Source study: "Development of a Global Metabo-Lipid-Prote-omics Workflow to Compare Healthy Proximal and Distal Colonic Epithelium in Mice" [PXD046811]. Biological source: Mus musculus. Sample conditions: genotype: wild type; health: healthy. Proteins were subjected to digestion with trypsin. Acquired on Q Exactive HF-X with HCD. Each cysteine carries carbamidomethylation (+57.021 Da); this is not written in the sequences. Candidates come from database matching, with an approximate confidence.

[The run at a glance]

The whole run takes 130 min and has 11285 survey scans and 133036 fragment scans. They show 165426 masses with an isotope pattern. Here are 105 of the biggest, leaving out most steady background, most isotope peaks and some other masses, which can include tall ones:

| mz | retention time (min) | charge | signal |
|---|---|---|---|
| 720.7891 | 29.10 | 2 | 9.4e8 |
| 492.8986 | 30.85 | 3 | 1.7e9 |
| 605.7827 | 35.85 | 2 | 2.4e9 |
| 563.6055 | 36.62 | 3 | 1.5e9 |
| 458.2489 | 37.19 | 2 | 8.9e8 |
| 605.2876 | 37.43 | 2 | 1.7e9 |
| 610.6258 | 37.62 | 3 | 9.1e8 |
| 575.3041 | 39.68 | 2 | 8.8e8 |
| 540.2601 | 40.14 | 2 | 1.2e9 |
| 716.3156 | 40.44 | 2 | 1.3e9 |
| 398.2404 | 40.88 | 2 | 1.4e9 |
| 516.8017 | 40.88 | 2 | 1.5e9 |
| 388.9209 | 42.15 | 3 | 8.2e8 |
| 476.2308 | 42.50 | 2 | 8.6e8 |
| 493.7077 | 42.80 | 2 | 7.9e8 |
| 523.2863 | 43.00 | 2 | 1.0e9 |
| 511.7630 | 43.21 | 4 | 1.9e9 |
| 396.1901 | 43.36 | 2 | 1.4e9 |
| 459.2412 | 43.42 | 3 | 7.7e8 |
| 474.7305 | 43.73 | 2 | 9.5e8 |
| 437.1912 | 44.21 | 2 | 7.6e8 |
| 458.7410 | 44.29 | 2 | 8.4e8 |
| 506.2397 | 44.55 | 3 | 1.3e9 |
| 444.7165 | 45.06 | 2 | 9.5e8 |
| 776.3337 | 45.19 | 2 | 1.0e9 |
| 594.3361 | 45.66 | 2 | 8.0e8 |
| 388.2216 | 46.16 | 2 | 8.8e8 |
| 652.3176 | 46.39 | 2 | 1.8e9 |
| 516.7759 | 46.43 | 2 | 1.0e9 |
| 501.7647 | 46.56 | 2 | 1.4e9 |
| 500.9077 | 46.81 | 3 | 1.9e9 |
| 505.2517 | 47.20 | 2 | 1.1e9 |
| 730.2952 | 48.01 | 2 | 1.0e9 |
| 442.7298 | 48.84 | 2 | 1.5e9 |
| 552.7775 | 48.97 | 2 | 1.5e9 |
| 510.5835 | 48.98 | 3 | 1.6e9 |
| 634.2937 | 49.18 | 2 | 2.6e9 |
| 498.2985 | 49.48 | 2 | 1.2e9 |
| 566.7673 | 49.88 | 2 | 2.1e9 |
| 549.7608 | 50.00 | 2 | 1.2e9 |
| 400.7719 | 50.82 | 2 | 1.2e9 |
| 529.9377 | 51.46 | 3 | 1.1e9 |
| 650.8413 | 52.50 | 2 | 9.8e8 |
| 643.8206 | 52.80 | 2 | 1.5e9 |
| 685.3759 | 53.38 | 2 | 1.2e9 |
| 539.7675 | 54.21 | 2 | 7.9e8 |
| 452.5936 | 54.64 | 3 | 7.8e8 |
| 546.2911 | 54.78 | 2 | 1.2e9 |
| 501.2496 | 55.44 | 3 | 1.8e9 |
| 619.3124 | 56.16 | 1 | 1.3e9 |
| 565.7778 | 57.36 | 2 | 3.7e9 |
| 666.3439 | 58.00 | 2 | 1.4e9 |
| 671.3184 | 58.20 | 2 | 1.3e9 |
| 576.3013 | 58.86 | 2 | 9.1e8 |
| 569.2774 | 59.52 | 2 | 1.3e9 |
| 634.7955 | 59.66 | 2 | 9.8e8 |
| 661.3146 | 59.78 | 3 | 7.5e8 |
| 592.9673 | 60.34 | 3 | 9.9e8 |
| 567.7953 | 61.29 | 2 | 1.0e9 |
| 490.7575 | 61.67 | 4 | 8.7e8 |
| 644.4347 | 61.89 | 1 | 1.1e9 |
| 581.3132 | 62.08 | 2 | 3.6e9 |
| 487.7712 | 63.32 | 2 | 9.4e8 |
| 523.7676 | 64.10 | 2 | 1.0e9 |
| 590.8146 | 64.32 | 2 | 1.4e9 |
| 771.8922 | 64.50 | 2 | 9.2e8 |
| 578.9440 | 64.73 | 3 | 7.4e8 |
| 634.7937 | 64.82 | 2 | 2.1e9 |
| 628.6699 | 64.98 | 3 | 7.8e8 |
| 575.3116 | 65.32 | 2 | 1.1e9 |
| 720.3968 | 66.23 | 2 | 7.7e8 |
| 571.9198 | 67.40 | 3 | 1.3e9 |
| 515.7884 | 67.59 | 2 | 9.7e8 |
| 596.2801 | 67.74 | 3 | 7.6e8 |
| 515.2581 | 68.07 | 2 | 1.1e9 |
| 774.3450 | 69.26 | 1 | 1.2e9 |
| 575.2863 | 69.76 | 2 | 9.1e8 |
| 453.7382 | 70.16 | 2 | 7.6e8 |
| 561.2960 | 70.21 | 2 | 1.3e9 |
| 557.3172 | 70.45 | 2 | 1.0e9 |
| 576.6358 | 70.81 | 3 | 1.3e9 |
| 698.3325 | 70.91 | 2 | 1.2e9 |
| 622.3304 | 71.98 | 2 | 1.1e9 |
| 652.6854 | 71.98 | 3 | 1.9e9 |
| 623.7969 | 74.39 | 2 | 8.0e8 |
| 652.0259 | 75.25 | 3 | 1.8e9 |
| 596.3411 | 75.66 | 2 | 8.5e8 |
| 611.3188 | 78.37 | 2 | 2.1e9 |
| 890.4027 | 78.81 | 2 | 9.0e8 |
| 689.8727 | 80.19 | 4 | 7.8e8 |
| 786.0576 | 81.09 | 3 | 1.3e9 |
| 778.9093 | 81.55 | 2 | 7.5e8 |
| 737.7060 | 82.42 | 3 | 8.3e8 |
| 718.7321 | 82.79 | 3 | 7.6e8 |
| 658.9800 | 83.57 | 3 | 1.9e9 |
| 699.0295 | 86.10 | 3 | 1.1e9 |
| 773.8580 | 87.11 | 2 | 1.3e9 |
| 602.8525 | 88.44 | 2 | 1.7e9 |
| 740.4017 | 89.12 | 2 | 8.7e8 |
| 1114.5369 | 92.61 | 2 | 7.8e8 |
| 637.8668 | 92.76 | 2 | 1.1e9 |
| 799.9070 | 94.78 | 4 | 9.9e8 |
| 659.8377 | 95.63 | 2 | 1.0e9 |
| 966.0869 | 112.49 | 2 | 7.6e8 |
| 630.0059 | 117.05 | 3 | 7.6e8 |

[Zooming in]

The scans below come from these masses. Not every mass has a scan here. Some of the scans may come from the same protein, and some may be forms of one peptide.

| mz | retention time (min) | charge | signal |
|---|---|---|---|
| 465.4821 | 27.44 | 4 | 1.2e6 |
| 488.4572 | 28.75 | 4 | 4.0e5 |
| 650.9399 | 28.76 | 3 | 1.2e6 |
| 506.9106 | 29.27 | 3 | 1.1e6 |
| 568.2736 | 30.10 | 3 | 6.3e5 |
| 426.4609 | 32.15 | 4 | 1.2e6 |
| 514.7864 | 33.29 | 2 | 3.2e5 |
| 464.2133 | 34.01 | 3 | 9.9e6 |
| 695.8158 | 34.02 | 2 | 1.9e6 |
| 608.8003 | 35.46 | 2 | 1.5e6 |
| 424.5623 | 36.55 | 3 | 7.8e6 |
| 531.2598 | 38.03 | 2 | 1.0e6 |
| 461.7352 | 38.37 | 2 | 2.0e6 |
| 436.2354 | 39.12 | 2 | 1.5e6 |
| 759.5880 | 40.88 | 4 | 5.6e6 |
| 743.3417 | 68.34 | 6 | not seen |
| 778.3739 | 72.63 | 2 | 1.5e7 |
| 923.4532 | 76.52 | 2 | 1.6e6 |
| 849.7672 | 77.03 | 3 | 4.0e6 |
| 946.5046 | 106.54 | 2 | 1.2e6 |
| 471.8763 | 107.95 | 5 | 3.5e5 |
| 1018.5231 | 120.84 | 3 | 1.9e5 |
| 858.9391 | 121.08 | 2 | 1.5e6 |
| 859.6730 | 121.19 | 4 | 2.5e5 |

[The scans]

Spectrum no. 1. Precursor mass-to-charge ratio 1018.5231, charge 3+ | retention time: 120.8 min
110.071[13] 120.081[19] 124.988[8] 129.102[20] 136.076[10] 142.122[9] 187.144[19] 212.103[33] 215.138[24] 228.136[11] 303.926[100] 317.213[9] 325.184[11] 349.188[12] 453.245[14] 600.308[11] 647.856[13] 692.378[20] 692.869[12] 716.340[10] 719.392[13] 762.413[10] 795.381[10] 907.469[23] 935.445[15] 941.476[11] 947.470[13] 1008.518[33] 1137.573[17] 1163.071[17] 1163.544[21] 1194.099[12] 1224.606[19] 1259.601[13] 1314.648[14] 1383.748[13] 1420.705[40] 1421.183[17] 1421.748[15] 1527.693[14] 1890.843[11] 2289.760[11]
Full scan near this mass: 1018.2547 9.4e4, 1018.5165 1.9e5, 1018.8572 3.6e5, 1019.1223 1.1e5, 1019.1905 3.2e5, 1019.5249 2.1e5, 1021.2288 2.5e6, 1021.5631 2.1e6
Proposed peptide: LTPNLQYFVLHSIAMTSETTSSTVDGLK
Probability correct: 0.90
From: Rab proteins geranylgeranyltransferase component A 1 (Chm, Q9QXG2)
Fragment ions: {"y3": 317.213, "y7": 719.392, "y9": 907.469, "y10": 1008.518, "y11": 1137.573, "y12": 1224.606, "y15": 1527.693, "y22(2+)": 1194.099, "y24(2+)": 1314.648, "b2": 215.138, "y1-H2O": 129.102, "a2": 187.144, "internal PNL": 325.184, "internal PNLQ": 453.245, "imm(H)": 110.071, "imm(F)": 120.081, "imm(Y)": 136.076}

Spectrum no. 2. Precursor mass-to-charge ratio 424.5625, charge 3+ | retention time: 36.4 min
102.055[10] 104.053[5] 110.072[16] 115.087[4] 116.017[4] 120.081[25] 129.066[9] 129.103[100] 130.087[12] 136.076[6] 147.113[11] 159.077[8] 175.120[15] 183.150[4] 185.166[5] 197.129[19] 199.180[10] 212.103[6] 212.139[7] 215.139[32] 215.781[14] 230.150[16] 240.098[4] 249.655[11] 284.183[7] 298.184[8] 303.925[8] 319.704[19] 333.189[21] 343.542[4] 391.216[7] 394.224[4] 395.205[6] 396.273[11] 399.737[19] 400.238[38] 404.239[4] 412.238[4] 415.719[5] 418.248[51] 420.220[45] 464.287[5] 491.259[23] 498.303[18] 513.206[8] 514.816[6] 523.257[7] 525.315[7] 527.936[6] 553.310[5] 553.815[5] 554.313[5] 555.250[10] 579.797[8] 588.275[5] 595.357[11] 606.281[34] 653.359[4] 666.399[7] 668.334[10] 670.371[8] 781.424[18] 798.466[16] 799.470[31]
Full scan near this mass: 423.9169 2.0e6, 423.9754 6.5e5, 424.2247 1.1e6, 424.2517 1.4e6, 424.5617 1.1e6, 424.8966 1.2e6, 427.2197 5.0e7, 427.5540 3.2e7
Proposed peptide: LLRDPADASGTR
Probability correct: 0.99
From: Secretogranin-1 (Chgb, P16014)
Fragment ions: {"y1": 175.120, "y3": 333.189, "y4": 420.220, "y5": 491.259, "y6": 606.281, "y10(2+)": 523.257, "y11(2+)": 579.797, "b4": 498.303, "b4(2+)": 249.655, "b5": 595.357, "b5(2+)": 298.184, "b6": 666.399, "b7": 781.424, "b7(2+)": 391.216, "y6-H2O": 588.275, "a2": 199.180}

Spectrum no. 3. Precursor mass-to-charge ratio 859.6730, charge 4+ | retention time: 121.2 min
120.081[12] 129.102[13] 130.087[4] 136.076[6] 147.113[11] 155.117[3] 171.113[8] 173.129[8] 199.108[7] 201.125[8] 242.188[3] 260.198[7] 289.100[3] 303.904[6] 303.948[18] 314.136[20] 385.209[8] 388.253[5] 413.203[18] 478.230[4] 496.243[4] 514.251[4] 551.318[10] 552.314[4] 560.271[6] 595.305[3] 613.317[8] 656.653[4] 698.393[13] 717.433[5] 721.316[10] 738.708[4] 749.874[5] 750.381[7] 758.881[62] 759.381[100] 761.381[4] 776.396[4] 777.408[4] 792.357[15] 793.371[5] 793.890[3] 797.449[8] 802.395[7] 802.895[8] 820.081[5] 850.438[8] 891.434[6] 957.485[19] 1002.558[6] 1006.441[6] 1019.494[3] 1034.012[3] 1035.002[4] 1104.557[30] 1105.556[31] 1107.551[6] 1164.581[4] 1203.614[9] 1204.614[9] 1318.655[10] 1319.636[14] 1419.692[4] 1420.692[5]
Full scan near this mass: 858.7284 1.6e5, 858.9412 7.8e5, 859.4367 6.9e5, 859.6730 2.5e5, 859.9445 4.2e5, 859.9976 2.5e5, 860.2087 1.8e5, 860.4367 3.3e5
Proposed peptide: LWNEWCRTTDTVRLSPTDVFCVFYQLK picked at isotope +1
Probability correct: 0.95
From: Proteasome assembly chaperone 1 (Psmg1, Q9JK23)
Fragment ions: {"y1": 147.113, "y2": 260.198, "y3": 388.253, "y4": 551.318, "y5": 698.393, "y6": 797.449, "y7": 957.485, "y8": 1104.557, "y9": 1203.614, "y10": 1318.655, "y11": 1419.692, "y12(2+)": 758.881, "y13(2+)": 802.395, "b21(2+)": 1319.636, "y1-H2O": 129.102, "y1-NH3": 130.087, "y2-H2O": 242.188, "y12-H2O(2+)": 749.874, "y13-NH3(2+)": 793.890, "y14-NH3(2+)": 850.438, "internal PTD": 314.136, "internal PTDV": 413.203, "internal PTDVF": 560.271, "imm(F)": 120.081, "imm(Y)": 136.076, "y12-H2O(2+) isotope": 750.381, "y12(2+) isotope": 759.381, "y13(2+) isotope": 802.895, "y8 isotope": 1105.556, "y9 isotope": 1204.614, "y11 isotope": 1420.692}

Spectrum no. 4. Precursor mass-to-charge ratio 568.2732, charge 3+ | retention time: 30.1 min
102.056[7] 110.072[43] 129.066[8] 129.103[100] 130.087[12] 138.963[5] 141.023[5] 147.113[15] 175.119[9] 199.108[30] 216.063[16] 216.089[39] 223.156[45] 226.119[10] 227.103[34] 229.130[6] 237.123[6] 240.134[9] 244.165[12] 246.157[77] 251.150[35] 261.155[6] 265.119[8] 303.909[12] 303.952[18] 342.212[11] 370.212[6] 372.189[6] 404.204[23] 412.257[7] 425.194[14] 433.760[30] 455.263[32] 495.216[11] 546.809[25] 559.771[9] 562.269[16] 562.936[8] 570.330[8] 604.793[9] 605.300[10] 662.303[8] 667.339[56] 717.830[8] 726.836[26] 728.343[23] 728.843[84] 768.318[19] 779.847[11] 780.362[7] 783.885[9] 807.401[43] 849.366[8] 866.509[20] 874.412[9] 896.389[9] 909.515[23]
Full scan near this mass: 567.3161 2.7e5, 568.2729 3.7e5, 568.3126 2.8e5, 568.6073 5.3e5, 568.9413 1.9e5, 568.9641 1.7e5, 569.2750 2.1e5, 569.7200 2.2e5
Proposed peptide: HIEDSGEKPNTFSNK
Probability correct: 0.99
From: Secretogranin-1 (Chgb, P16014)
Fragment ions: {"y1": 147.113, "y2": 261.155, "y7": 807.401, "y7(2+)": 404.204, "y11(2+)": 604.793, "y12(2+)": 662.303, "y13(2+)": 726.836, "b2": 251.150, "b4": 495.216, "b7": 768.318, "y1-H2O": 129.103, "y1-NH3": 130.087, "y13-H2O(2+)": 717.830, "a2": 223.156, "prec-H2O(3+)": 562.269, "imm(E)": 102.056, "imm(H)": 110.072, "y11(2+) isotope": 605.300}

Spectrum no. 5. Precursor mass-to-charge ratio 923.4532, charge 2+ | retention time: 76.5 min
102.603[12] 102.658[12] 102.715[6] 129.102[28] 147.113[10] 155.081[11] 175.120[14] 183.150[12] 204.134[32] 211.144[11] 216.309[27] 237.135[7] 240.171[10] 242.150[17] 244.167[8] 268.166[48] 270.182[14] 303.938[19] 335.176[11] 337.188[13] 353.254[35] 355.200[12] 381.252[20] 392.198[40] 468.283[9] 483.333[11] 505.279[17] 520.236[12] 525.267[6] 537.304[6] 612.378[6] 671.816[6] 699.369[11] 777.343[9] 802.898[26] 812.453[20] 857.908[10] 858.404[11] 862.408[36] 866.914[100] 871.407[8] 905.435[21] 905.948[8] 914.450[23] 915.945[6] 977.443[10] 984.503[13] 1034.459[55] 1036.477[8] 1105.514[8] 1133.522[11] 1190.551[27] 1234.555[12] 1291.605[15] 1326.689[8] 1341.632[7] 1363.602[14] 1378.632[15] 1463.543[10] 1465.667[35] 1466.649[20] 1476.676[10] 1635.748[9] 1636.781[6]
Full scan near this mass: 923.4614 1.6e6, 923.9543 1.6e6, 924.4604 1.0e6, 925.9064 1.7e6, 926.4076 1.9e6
Proposed peptide: IPGISSTGVGDGGNELGMGK
Probability correct: 0.99
From: D-glutamate cyclase, mitochondrial (Dglucy, Q8BH86)
Fragment ions: {"y1": 147.113, "y2": 204.134, "y3": 335.176, "y4": 392.198, "y5": 505.279, "y9": 862.408, "y10": 977.443, "y11": 1034.459, "y12": 1133.522, "y13": 1190.551, "y14": 1291.605, "y15": 1378.632, "y16": 1465.667, "y19(2+)": 866.914, "b2": 211.144, "b3": 268.166, "b4": 381.252, "b5": 468.283, "b9": 812.453, "b11": 984.503, "b15": 1341.632, "y1-H2O": 129.102, "y19-H2O(2+)": 857.908, "y19-NH3(2+)": 858.404, "b6-H2O": 537.304, "a2": 183.150, "a3": 240.171, "a4": 353.254, "prec-H2O(2+)": 914.450, "internal PG": 155.081, "internal PGIS": 355.200}

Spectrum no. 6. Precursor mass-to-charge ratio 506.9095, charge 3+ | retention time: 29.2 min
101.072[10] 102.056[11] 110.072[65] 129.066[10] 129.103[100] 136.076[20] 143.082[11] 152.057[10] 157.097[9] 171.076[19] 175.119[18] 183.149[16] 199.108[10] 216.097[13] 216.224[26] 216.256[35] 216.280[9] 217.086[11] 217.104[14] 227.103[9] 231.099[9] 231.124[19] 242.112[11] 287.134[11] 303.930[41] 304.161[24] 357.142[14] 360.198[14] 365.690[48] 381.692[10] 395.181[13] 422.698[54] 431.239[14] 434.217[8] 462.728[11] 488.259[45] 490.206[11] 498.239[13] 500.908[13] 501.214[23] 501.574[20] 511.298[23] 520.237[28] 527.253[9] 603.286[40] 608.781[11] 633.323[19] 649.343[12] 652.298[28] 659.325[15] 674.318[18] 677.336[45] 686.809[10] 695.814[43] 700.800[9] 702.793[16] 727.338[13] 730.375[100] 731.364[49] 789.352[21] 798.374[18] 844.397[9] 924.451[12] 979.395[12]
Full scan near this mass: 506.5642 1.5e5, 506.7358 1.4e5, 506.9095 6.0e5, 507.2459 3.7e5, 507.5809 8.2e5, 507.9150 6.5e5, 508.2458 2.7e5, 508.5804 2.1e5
Proposed peptide: KSSYEGHPLSEER
Probability correct: 0.99
From: Secretogranin-1 (Chgb, P16014)
Fragment ions: {"y1": 175.119, "y2": 304.161, "y3(2+)": 217.104, "y4": 520.237, "y5": 633.323, "y6": 730.375, "y6(2+)": 365.690, "y7(2+)": 434.217, "y8": 924.451, "y8(2+)": 462.728, "y9(2+)": 527.253, "y10(2+)": 608.781, "y12(2+)": 695.814, "b6": 652.298, "b7": 789.352, "b7(2+)": 395.181, "y2-NH3": 287.134, "y12-H2O(2+)": 686.809, "b2-NH3": 199.108, "b3-H2O(2+)": 143.082, "prec-H2O(3+)": 500.908, "imm(E)": 102.056, "imm(H)": 110.072, "imm(Y)": 136.076}

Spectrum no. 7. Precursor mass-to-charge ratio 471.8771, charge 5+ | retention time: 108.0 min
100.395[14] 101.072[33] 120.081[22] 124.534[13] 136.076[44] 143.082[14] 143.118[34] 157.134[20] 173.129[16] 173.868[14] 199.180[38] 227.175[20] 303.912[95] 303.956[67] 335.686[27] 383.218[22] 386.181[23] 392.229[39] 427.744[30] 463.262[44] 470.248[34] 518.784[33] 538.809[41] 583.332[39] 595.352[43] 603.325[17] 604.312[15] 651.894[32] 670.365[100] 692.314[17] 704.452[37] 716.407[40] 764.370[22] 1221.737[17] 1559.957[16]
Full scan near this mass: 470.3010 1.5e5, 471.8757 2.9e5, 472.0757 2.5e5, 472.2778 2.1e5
Proposed peptide: GIGHLLLKDELLQAALSLSHAR
Probability correct: 0.99
From: D-glutamate cyclase, mitochondrial (Dglucy, Q8BH86)
Fragment ions: {"y3": 383.218, "y4": 470.248, "y5": 583.332, "y6": 670.365, "y6(2+)": 335.686, "y7(2+)": 392.229, "y8(2+)": 427.744, "y9(2+)": 463.262, "b7": 704.452, "b10(2+)": 538.809, "b11(2+)": 595.352, "b12(2+)": 651.894, "y10-NH3(2+)": 518.784, "a2": 143.118, "internal AA": 143.082, "internal LL-CO": 199.180, "internal LL": 227.175, "imm(Q)": 101.072}

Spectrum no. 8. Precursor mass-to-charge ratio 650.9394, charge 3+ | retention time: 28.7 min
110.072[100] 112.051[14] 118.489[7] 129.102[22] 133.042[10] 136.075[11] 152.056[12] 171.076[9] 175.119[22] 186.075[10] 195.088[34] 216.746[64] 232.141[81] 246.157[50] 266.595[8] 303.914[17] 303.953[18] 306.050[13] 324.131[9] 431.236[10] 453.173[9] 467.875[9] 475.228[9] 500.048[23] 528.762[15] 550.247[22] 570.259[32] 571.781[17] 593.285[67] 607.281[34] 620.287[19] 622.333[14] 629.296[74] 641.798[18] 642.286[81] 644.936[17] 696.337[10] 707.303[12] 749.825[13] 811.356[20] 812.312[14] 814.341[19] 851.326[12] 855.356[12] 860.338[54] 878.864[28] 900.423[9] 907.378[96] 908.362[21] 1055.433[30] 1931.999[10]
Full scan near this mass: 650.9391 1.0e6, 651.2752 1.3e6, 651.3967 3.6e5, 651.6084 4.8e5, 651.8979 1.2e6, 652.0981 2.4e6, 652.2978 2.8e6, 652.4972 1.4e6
Proposed peptide: HGEETEEERSYEGAN[+0.9840]GR
Probability correct: 0.99
From: Secretogranin-1 (Chgb, P16014)
Fragment ions: {"y1": 175.119, "y2": 232.141, "y5": 475.228, "y10(2+)": 570.259, "y13(2+)": 749.825, "y14(2+)": 814.341, "y15(2+)": 878.864, "y16(2+)": 907.378, "b2": 195.088, "b3": 324.131, "b4": 453.173, "b7": 812.312, "b15(2+)": 860.338, "b15-H2O(2+)": 851.326, "prec-H2O(3+)": 644.936, "imm(H)": 110.072, "imm(Y)": 136.075}

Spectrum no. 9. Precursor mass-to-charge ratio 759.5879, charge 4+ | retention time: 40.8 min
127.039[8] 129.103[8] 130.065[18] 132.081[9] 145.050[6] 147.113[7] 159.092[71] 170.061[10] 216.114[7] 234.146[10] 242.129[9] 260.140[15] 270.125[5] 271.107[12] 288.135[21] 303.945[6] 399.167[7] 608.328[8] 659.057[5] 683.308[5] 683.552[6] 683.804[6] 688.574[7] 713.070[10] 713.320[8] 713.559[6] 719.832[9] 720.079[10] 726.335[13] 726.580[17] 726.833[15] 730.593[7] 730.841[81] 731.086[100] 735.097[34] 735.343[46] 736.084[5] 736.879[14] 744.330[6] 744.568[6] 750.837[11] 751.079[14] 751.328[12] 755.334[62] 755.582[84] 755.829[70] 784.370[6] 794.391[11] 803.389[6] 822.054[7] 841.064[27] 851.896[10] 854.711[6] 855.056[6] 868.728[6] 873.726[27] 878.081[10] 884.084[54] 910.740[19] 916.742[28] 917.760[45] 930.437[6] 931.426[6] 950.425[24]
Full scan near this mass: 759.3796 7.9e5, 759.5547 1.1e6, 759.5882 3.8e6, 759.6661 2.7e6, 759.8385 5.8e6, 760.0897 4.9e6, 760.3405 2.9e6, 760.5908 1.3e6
Proposed peptide: WTEGGGHS[+79.9663]REGVDDQESLRPSNQQASK
Probability correct: 0.75
Not ruled out: none of these (0.25)
From: Secretogranin-1 (Chgb, P16014), if the peptide is right
Fragment ions: {"y1": 147.113, "y2": 234.146, "y11(2+)": 608.328, "y13(2+)": 736.879, "y14(2+)": 794.391, "y15(2+)": 851.896, "y23(3+)": 854.711, "y24(3+)": 873.726, "y25(3+)": 916.742, "y26(3+)": 950.425, "y26(4+)": 713.070, "b2": 288.135, "y1-H2O": 129.103, "b2-H2O": 270.125, "b3-H2O": 399.167, "a2": 260.140, "prec-H3PO4(4+)": 735.097, "prec-NH3(4+)": 755.334, "imm(W)": 159.092, "y26(4+) isotope": 713.320, "prec-H3PO4(4+) isotope": 735.343, "prec-NH3(4+) isotope": 755.582, "prec-NH3(4+) 2nd isotope": 755.829}

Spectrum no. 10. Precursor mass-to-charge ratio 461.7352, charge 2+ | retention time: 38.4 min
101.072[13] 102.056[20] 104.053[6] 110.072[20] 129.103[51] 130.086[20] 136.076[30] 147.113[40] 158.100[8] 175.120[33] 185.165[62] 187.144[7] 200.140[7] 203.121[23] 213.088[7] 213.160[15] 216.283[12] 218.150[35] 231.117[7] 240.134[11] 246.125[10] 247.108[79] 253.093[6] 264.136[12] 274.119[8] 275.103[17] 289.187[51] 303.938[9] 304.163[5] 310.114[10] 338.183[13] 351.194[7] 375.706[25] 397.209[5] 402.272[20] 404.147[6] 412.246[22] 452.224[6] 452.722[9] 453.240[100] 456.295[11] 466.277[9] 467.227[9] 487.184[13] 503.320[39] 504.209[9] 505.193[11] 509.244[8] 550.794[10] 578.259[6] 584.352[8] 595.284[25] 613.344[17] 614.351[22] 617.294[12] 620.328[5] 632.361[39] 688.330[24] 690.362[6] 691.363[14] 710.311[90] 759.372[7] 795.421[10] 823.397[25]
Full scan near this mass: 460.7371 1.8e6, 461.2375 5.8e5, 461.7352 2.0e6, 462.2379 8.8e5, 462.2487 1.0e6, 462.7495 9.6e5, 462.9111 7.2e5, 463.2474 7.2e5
Proposed peptide: VLDQYER
Probability correct: 0.99
From: Ubiquitin-like modifier-activating enzyme ATG7 (Atg7, Q9D906)
Fragment ions: {"y1": 175.120, "y2": 304.163, "y3": 467.227, "y4": 595.284, "y5": 710.311, "y6": 823.397, "b2": 213.160, "y4-NH3": 578.259, "a2": 185.165, "imm(Q)": 101.072, "imm(E)": 102.056, "imm(Y)": 136.076}

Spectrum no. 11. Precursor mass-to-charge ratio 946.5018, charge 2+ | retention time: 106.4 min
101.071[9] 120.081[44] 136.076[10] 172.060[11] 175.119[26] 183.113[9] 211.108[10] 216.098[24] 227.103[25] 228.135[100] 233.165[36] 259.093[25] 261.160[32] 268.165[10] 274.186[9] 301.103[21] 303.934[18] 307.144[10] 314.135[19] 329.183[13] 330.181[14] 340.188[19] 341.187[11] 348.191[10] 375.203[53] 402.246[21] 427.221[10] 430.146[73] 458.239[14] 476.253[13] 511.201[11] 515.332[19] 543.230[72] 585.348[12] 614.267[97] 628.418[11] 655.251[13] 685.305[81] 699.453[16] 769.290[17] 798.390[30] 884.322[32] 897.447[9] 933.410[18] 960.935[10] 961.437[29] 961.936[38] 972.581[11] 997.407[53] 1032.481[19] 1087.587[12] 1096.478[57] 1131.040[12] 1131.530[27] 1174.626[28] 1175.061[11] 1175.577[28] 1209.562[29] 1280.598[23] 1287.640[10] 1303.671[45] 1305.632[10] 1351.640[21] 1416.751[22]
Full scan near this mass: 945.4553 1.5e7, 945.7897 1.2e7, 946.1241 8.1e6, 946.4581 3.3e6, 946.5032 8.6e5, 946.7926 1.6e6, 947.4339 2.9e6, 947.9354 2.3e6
Proposed peptide: FLSQIESDCLALLQVR
Probability correct: 0.99
From: Hexokinase-2 (Hk2, O08528)
Fragment ions: {"y1": 175.119, "y2": 274.186, "y3": 402.246, "y4": 515.332, "y5": 628.418, "y6": 699.453, "y8": 972.581, "y9": 1087.587, "y10": 1174.626, "y11": 1303.671, "y12": 1416.751, "b2": 261.160, "b3": 348.191, "b4": 476.253, "b3-H2O": 330.181, "b4-H2O": 458.239, "a2": 233.165, "internal LSQ": 329.183, "imm(Q)": 101.071, "imm(F)": 120.081}

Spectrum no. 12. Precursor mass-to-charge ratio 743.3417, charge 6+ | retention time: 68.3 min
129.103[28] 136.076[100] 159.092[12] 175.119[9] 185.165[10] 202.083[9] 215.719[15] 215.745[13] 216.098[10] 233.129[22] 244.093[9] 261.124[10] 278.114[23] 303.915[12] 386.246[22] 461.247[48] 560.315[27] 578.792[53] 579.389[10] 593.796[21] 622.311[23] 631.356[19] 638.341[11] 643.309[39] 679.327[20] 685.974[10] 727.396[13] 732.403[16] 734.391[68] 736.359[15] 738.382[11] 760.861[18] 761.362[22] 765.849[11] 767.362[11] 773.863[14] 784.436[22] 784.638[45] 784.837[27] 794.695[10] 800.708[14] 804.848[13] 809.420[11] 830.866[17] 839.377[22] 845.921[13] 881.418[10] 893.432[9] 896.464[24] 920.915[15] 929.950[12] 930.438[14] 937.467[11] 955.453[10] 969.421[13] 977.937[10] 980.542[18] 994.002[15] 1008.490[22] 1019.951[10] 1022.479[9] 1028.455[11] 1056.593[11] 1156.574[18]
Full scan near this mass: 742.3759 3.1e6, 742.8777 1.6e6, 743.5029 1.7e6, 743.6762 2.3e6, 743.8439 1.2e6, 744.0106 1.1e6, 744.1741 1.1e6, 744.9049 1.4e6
Proposed peptide: QIHMVHKPDEDTDMYNTPYTYNAGLYNSPYSAQSHPAAK
Probability correct: 0.90
From: Isoform 2 of Sorbin and SH3 domain-containing protein 2 (Sorbs2, Q3UTJ2-2) (or a close relative)
Fragment ions: {"y4": 386.246, "y7": 738.382, "y8": 809.420, "y9": 896.464, "y11": 1156.574, "y11(2+)": 578.792, "y12(2+)": 622.311, "y13(2+)": 679.327, "y14(2+)": 760.861, "y16(2+)": 845.921, "y17(2+)": 881.418, "y22(3+)": 800.708, "b13(2+)": 773.863, "b14(2+)": 839.377, "b15(2+)": 920.915, "b16(2+)": 977.937, "b17(2+)": 1028.455, "b17(3+)": 685.974, "y1-H2O": 129.103, "y18-NH3(2+)": 929.950, "b14-NH3(2+)": 830.866, "b16-NH3(2+)": 969.421, "b17-NH3(2+)": 1019.951, "imm(Y)": 136.076, "y14(2+) isotope": 761.362}

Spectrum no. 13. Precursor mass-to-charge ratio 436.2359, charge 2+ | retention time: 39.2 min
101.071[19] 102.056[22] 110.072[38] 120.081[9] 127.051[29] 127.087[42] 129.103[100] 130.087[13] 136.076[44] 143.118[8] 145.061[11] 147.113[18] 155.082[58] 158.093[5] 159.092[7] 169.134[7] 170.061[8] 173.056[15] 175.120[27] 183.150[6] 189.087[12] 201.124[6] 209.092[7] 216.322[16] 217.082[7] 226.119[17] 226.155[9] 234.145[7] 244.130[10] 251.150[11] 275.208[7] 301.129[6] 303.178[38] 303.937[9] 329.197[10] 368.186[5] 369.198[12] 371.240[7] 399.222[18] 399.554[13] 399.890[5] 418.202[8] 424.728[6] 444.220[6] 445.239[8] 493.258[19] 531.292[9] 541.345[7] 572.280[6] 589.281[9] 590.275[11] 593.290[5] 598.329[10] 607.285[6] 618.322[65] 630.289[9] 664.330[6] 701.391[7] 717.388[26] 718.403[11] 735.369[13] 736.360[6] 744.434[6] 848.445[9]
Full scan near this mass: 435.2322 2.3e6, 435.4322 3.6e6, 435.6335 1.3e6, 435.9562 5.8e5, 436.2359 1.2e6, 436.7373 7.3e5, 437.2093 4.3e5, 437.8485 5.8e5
Proposed peptide: GPVSLDQR
Probability correct: 0.99
From: Ubiquitin-like modifier-activating enzyme ATG7 (Atg7, Q9D906)
Fragment ions: {"y1": 175.120, "y2": 303.178, "y3": 418.202, "y4": 531.292, "y5": 618.322, "y6": 717.388, "b2": 155.082, "y1-NH3": 158.093, "a2": 127.087, "a3": 226.155, "imm(Q)": 101.071}

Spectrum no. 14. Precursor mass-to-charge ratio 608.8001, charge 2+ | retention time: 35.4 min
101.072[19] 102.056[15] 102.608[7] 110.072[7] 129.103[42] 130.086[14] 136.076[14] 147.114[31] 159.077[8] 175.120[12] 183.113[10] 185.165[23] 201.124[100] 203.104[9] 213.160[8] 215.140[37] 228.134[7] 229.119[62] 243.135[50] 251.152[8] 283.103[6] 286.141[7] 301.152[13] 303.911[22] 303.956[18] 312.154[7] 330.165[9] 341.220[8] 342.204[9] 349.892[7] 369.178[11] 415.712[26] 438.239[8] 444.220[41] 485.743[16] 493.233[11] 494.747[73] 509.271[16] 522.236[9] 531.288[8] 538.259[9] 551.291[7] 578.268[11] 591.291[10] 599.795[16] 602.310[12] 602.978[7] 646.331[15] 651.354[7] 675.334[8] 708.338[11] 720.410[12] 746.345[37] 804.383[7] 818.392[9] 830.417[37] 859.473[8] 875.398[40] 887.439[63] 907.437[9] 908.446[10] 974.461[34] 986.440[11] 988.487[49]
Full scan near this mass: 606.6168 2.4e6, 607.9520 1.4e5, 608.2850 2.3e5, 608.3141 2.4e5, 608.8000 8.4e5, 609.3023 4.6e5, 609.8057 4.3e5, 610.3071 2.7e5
Proposed peptide: DLTGPSHAGAYK
Probability correct: 0.99
From: D-glutamate cyclase, mitochondrial (Dglucy, Q8BH86)
Fragment ions: {"y1": 147.114, "y4": 438.239, "y5": 509.271, "y6": 646.331, "y8": 830.417, "y8(2+)": 415.712, "y9": 887.439, "y9(2+)": 444.220, "y10": 988.487, "y10(2+)": 494.747, "y11(2+)": 551.291, "b2": 229.119, "b3": 330.165, "b7": 708.338, "b10": 907.437, "y1-H2O": 129.103, "y1-NH3": 130.086, "y10-H2O(2+)": 485.743, "b3-H2O": 312.154, "b4-H2O": 369.178, "b9-H2O": 818.392, "a2": 201.124, "prec-H2O(2+)": 599.795, "internal TG": 159.077, "internal LT": 215.140, "imm(H)": 110.072, "imm(Y)": 136.076, "b10 isotope": 908.446}

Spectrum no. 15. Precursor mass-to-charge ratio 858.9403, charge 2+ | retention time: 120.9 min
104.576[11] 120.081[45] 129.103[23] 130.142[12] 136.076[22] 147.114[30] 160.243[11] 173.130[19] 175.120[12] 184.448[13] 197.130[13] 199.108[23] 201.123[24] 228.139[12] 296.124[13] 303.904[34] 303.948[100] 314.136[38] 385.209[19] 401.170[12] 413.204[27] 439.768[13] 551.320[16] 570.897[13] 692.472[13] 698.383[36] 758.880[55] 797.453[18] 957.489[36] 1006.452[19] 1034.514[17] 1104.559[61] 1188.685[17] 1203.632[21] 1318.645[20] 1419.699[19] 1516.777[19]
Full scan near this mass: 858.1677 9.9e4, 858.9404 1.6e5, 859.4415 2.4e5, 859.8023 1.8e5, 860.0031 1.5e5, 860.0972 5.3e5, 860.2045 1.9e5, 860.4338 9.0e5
Proposed peptide: LSPTDVFCVFYQLK
Probability correct: 0.99
From: Proteasome assembly chaperone 1 (Psmg1, Q9JK23)
Fragment ions: {"y1": 147.114, "y4": 551.320, "y5": 698.383, "y6": 797.453, "y7": 957.489, "y8": 1104.559, "y9": 1203.632, "y10": 1318.645, "y11": 1419.699, "y12": 1516.777, "y12(2+)": 758.880, "b2": 201.123, "y1-H2O": 129.103, "a2": 173.130, "internal PT": 199.108, "internal PTD-H2O": 296.124, "internal PTD": 314.136, "internal SPTD": 401.170, "internal PTDV": 413.204, "imm(F)": 120.081, "imm(Y)": 136.076}

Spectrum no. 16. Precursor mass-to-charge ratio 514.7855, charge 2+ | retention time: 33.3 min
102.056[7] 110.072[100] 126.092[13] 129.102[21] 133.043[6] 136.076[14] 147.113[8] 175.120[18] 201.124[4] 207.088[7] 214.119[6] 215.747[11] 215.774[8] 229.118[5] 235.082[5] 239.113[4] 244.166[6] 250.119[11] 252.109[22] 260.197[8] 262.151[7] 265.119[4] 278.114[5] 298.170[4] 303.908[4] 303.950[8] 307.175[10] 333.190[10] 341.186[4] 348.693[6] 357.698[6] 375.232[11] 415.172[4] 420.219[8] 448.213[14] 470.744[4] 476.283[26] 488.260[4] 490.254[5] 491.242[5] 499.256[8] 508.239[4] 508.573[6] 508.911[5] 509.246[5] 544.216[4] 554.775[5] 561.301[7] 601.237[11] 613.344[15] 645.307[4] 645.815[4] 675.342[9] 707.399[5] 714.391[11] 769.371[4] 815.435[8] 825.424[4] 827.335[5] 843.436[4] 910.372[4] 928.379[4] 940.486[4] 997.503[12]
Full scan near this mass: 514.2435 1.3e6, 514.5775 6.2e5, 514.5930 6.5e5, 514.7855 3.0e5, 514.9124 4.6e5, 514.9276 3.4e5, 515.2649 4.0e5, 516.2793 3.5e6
Proposed peptide: LDEAPKDIK
Probability correct: 0.90
From: Ubiquitin-like modifier-activating enzyme ATG7 (Atg7, Q9D906)
Fragment ions: {"y1": 147.113, "y2": 260.197, "b2": 229.118, "b7": 769.371, "y1-H2O": 129.102, "b5-H2O": 508.239, "a2": 201.124, "imm(E)": 102.056}
Looks chimeric with: HRVIGSGCNLDSAR/3 at m/z 514.59, with y1 175.120, y3 333.190, y4 448.213, y5 561.301, y6 675.342, b7 707.399

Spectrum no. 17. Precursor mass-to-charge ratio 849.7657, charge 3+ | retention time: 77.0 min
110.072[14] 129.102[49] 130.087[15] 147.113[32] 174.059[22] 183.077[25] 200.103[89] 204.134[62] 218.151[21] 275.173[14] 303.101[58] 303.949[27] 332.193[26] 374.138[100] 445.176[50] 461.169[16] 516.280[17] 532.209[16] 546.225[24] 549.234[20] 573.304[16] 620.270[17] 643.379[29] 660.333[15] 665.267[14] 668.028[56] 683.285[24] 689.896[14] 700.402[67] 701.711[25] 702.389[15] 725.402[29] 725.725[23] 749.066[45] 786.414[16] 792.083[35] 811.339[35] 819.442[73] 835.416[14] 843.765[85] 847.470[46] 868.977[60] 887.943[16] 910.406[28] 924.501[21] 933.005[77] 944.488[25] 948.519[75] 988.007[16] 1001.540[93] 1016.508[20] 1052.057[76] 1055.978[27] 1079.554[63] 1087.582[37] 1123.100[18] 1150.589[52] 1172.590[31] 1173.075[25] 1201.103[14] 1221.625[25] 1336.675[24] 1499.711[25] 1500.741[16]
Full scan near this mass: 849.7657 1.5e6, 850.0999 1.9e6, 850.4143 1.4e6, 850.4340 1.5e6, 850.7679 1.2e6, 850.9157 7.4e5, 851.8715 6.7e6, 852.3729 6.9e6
Proposed peptide: [+42.0106]-MEAATHQVGMAGPRPVVLSGPSGAGK
Probability correct: 0.99
From: Guanylate kinase (Guk1, E9Q7K1)
Fragment ions: {"y1": 147.113, "y2": 204.134, "y3": 275.173, "y4": 332.193, "y6": 516.280, "y7": 573.304, "y8": 660.333, "y15(2+)": 689.896, "y16(2+)": 725.402, "y18(2+)": 819.442, "y19(2+)": 868.977, "y20(2+)": 933.005, "y21(2+)": 1001.540, "y22(2+)": 1052.057, "y23(2+)": 1087.582, "y24(2+)": 1123.100, "y24(3+)": 749.066, "y25(3+)": 792.083, "b1": 174.059, "b2": 303.101, "b3": 374.138, "b4": 445.176, "b5": 546.225, "b6": 683.285, "b7": 811.339, "b8": 910.406, "b17(2+)": 887.943, "b18(2+)": 944.488, "b19(2+)": 988.007, "b20(2+)": 1016.508, "b24(2+)": 1172.590, "b25(2+)": 1201.103, "y1-H2O": 129.102, "y1-NH3": 130.087, "y20-NH3(2+)": 924.501, "b6-H2O": 665.267, "prec-H2O(3+)": 843.765, "imm(H)": 110.072}
Looks chimeric with: AQYDAAMTFGPSQIAK/2 at m/z 849.91, with b2 200.103, y2 218.151, b5 549.234, b6 620.270, y6 643.379, y7 700.402, y8 847.470, y9 948.519, y10 1079.554, y11 1150.589, y12 1221.625

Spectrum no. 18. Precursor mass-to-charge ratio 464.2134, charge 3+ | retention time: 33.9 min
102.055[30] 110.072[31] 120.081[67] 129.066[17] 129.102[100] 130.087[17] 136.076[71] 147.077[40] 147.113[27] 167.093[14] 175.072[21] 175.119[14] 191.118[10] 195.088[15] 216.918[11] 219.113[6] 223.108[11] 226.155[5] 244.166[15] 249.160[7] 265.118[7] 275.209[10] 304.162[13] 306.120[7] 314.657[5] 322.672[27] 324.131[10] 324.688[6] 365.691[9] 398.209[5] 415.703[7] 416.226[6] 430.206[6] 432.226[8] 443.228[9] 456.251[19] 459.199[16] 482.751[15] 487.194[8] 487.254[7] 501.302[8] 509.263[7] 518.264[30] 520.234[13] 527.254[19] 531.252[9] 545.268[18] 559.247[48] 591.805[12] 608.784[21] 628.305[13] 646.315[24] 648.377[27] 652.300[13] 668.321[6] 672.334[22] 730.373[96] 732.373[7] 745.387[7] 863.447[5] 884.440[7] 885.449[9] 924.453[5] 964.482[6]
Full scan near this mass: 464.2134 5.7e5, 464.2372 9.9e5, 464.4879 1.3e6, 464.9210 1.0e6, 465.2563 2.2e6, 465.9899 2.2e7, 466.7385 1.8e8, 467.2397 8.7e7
Compared with scan 6, this peptide measures about 128.09 Da lighter. The peaks in common include scan 6's y1, y2, y4, y6, y6(2+), y8, y9(2+) and y10(2+).
Proposed peptide: SSYEGHPLSEER
Probability correct: 0.99
From: Secretogranin-1 (Chgb, P16014)
Fragment ions: {"y1": 175.119, "y2": 304.162, "y4": 520.234, "y6": 730.373, "y6(2+)": 365.691, "y8": 924.453, "y9(2+)": 527.254, "y10(2+)": 608.784, "y11(2+)": 652.300, "b2": 175.072, "a2": 147.077, "internal EGH-H2O": 306.120, "internal EGH": 324.131, "internal YEGH": 487.194, "imm(E)": 102.055, "imm(H)": 110.072, "imm(Y)": 136.076}

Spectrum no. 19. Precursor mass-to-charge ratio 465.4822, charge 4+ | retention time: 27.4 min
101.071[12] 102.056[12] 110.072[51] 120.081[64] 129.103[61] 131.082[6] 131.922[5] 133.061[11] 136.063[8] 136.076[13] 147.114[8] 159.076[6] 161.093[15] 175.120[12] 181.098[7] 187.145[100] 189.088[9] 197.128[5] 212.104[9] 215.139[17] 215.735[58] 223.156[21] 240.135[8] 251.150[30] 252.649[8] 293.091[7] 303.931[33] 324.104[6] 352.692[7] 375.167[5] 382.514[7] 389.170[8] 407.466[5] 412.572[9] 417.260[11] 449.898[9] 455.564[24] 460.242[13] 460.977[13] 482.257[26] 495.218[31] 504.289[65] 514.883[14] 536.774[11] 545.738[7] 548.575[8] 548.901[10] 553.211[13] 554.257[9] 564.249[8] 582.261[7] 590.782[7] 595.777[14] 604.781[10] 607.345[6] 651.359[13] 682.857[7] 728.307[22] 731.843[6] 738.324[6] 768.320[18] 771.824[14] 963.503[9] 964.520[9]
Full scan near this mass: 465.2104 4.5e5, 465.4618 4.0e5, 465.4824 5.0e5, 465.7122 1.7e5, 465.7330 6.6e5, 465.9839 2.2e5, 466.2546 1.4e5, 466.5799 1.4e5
Compared with scan 4, this peptide measures about 156.10 Da heavier. Recurring here: that scan's b2, b4 and b7. Shifted by that mass, divided by the ion's charge: that scan's y2 to 417.260 (y3 here), y7 to 963.503 (y8 here), y7(2+) to 482.257 (y8(2+) here), y11(2+) to 682.857 (y12(2+) here).
Proposed peptide: HIEDSGEKPNTFSNKR
Probability correct: 0.99
From: Secretogranin-1 (Chgb, P16014)
Fragment ions: {"y1": 175.120, "y3": 417.260, "y4": 504.289, "y4(2+)": 252.649, "y5": 651.359, "y8": 963.503, "y8(2+)": 482.257, "y12(2+)": 682.857, "y12(3+)": 455.564, "b2": 251.150, "b4": 495.218, "b5": 582.261, "b7": 768.320, "b10(2+)": 554.257, "b11(2+)": 604.781, "y13-NH3(2+)": 731.843, "b5-H2O": 564.249, "b10-NH3(2+)": 545.738, "b11-H2O(2+)": 595.777, "a2": 223.156, "prec-H2O(4+)": 460.977, "internal PN": 212.104, "imm(E)": 102.056, "imm(H)": 110.072, "imm(F)": 120.081}

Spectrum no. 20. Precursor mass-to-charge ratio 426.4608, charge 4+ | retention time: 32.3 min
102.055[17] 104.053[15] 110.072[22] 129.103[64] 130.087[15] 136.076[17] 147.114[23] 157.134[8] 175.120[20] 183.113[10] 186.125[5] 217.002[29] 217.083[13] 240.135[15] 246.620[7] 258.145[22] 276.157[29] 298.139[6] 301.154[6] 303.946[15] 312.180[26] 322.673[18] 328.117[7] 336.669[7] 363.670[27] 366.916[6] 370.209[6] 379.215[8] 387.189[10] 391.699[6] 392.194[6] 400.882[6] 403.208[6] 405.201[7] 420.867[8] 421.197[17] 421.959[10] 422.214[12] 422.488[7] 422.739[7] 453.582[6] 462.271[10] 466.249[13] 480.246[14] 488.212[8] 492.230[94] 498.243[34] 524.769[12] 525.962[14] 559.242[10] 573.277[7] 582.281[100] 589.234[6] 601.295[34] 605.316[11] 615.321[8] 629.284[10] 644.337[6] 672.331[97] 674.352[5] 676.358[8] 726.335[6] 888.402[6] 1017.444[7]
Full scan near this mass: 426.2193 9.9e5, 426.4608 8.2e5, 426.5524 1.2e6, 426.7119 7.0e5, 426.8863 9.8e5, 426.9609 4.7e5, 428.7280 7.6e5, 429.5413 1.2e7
Proposed peptide: EKEEGKIYPMGEHR
Probability correct: 0.99
From: Secretogranin-1 (Chgb, P16014)
Fragment ions: {"y1": 175.120, "y2": 312.180, "y4": 498.243, "y5": 629.284, "y6": 726.335, "y6(2+)": 363.670, "b2": 258.145, "b3": 387.189, "b2-H2O": 240.135, "b8-H2O(2+)": 480.246, "a1": 102.055, "prec-H2O(4+)": 421.959, "internal GKIY": 462.271, "imm(M)": 104.053, "imm(H)": 110.072, "imm(Y)": 136.076, "prec-H2O(4+) isotope": 422.214}

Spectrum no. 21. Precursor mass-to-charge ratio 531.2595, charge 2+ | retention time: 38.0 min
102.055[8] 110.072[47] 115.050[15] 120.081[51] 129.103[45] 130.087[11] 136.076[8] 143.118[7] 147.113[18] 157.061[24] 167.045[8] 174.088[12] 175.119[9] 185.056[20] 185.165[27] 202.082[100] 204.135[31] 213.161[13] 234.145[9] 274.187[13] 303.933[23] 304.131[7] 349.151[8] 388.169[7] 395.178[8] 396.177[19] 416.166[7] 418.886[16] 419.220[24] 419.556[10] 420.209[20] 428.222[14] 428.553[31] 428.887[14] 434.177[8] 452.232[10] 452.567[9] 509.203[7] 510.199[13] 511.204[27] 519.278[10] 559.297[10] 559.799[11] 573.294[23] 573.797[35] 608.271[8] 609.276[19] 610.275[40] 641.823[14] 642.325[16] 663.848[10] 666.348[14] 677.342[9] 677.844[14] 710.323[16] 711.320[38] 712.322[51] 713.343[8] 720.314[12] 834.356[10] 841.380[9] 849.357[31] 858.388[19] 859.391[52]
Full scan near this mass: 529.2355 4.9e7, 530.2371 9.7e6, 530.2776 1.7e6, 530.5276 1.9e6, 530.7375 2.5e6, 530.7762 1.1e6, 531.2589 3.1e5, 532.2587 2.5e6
Proposed peptide: VLEDESDVR
Probability correct: 0.75
Not ruled out: none of these (0.25)
From: EF-hand calcium-binding domain-containing protein 4B (Cracr2a, Q3UP38), if the peptide is right
Fragment ions: {"y1": 175.119, "y2": 274.187, "y6": 720.314, "y7": 849.357, "b2": 213.161, "a2": 185.165, "imm(E)": 102.055}

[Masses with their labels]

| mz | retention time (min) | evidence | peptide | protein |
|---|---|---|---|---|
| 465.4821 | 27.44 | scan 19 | HIEDSGEKPNTFSNKR | Chgb |
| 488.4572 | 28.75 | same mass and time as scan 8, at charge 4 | HGEETEEERSYEGAN[+0.9840]GR | Chgb |
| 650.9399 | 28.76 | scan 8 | HGEETEEERSYEGAN[+0.9840]GR | Chgb |
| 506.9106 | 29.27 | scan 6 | KSSYEGHPLSEER | Chgb |
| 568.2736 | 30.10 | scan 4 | HIEDSGEKPNTFSNK | Chgb |
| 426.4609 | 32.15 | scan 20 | EKEEGKIYPMGEHR | Chgb |
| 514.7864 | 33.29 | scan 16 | LDEAPKDIK | Atg7 |
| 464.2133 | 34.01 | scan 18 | SSYEGHPLSEER | Chgb |
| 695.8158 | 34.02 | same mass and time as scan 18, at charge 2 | SSYEGHPLSEER | Chgb |
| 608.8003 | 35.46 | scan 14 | DLTGPSHAGAYK | Dglucy |
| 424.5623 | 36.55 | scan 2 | LLRDPADASGTR | Chgb |
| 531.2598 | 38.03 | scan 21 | VLEDESDVR (uncertain) | Cracr2a, if the peptide is right |
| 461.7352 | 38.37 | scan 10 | VLDQYER | Atg7 |
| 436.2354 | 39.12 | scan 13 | GPVSLDQR | Atg7 |
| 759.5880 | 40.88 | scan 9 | WTEGGGHS[+79.9663]REGVDDQESLRPSNQQASK (uncertain) | Chgb, if the peptide is right |
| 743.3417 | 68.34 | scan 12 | QIHMVHKPDEDTDMYNTPYTYNAGLYNSPYSAQSHPAAK | Sorbs2 (or a close relative) |
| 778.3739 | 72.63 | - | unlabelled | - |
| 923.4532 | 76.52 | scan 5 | IPGISSTGVGDGGNELGMGK | Dglucy |
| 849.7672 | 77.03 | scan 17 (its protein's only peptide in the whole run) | [+42.0106]-MEAATHQVGMAGPRPVVLSGPSGAGK | Guk1 (rests on one peptide) |
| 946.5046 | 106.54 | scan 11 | FLSQIESDCLALLQVR | Hk2 |
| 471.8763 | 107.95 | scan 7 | GIGHLLLKDELLQAALSLSHAR | Dglucy |
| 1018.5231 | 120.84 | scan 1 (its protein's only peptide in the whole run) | LTPNLQYFVLHSIAMTSETTSSTVDGLK | Chm (rests on one peptide) |
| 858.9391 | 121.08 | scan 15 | LSPTDVFCVFYQLK | Psmg1 |
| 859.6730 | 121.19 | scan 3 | LWNEWCRTTDTVRLSPTDVFCVFYQLK picked at isotope +1 | Psmg1 |

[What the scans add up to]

- Scans 2, 4, 6, 8, 18, 19 and 20: 7 peptides of Secretogranin-1 (Chgb, P16014). These scans cover residues 85-96, 164-177, 186-201, 299-311 and 399-415 of its 677 residues. Scan 9 may belong here too.
- Scans 3 and 15: 2 peptides of Proteasome assembly chaperone 1 (Psmg1, Q9JK23). These scans cover residues 102-128 of its 289 residues.
- Scans 5, 7 and 14: 3 peptides of D-glutamate cyclase, mitochondrial (Dglucy, Q8BH86). These scans cover residues 138-149, 311-332 and 471-490 of its 617 residues.
- Scans 10, 13 and 16: 3 peptides of Ubiquitin-like modifier-activating enzyme ATG7 (Atg7, Q9D906). These scans cover residues 36-44, 160-167 and 648-654 of its 698 residues.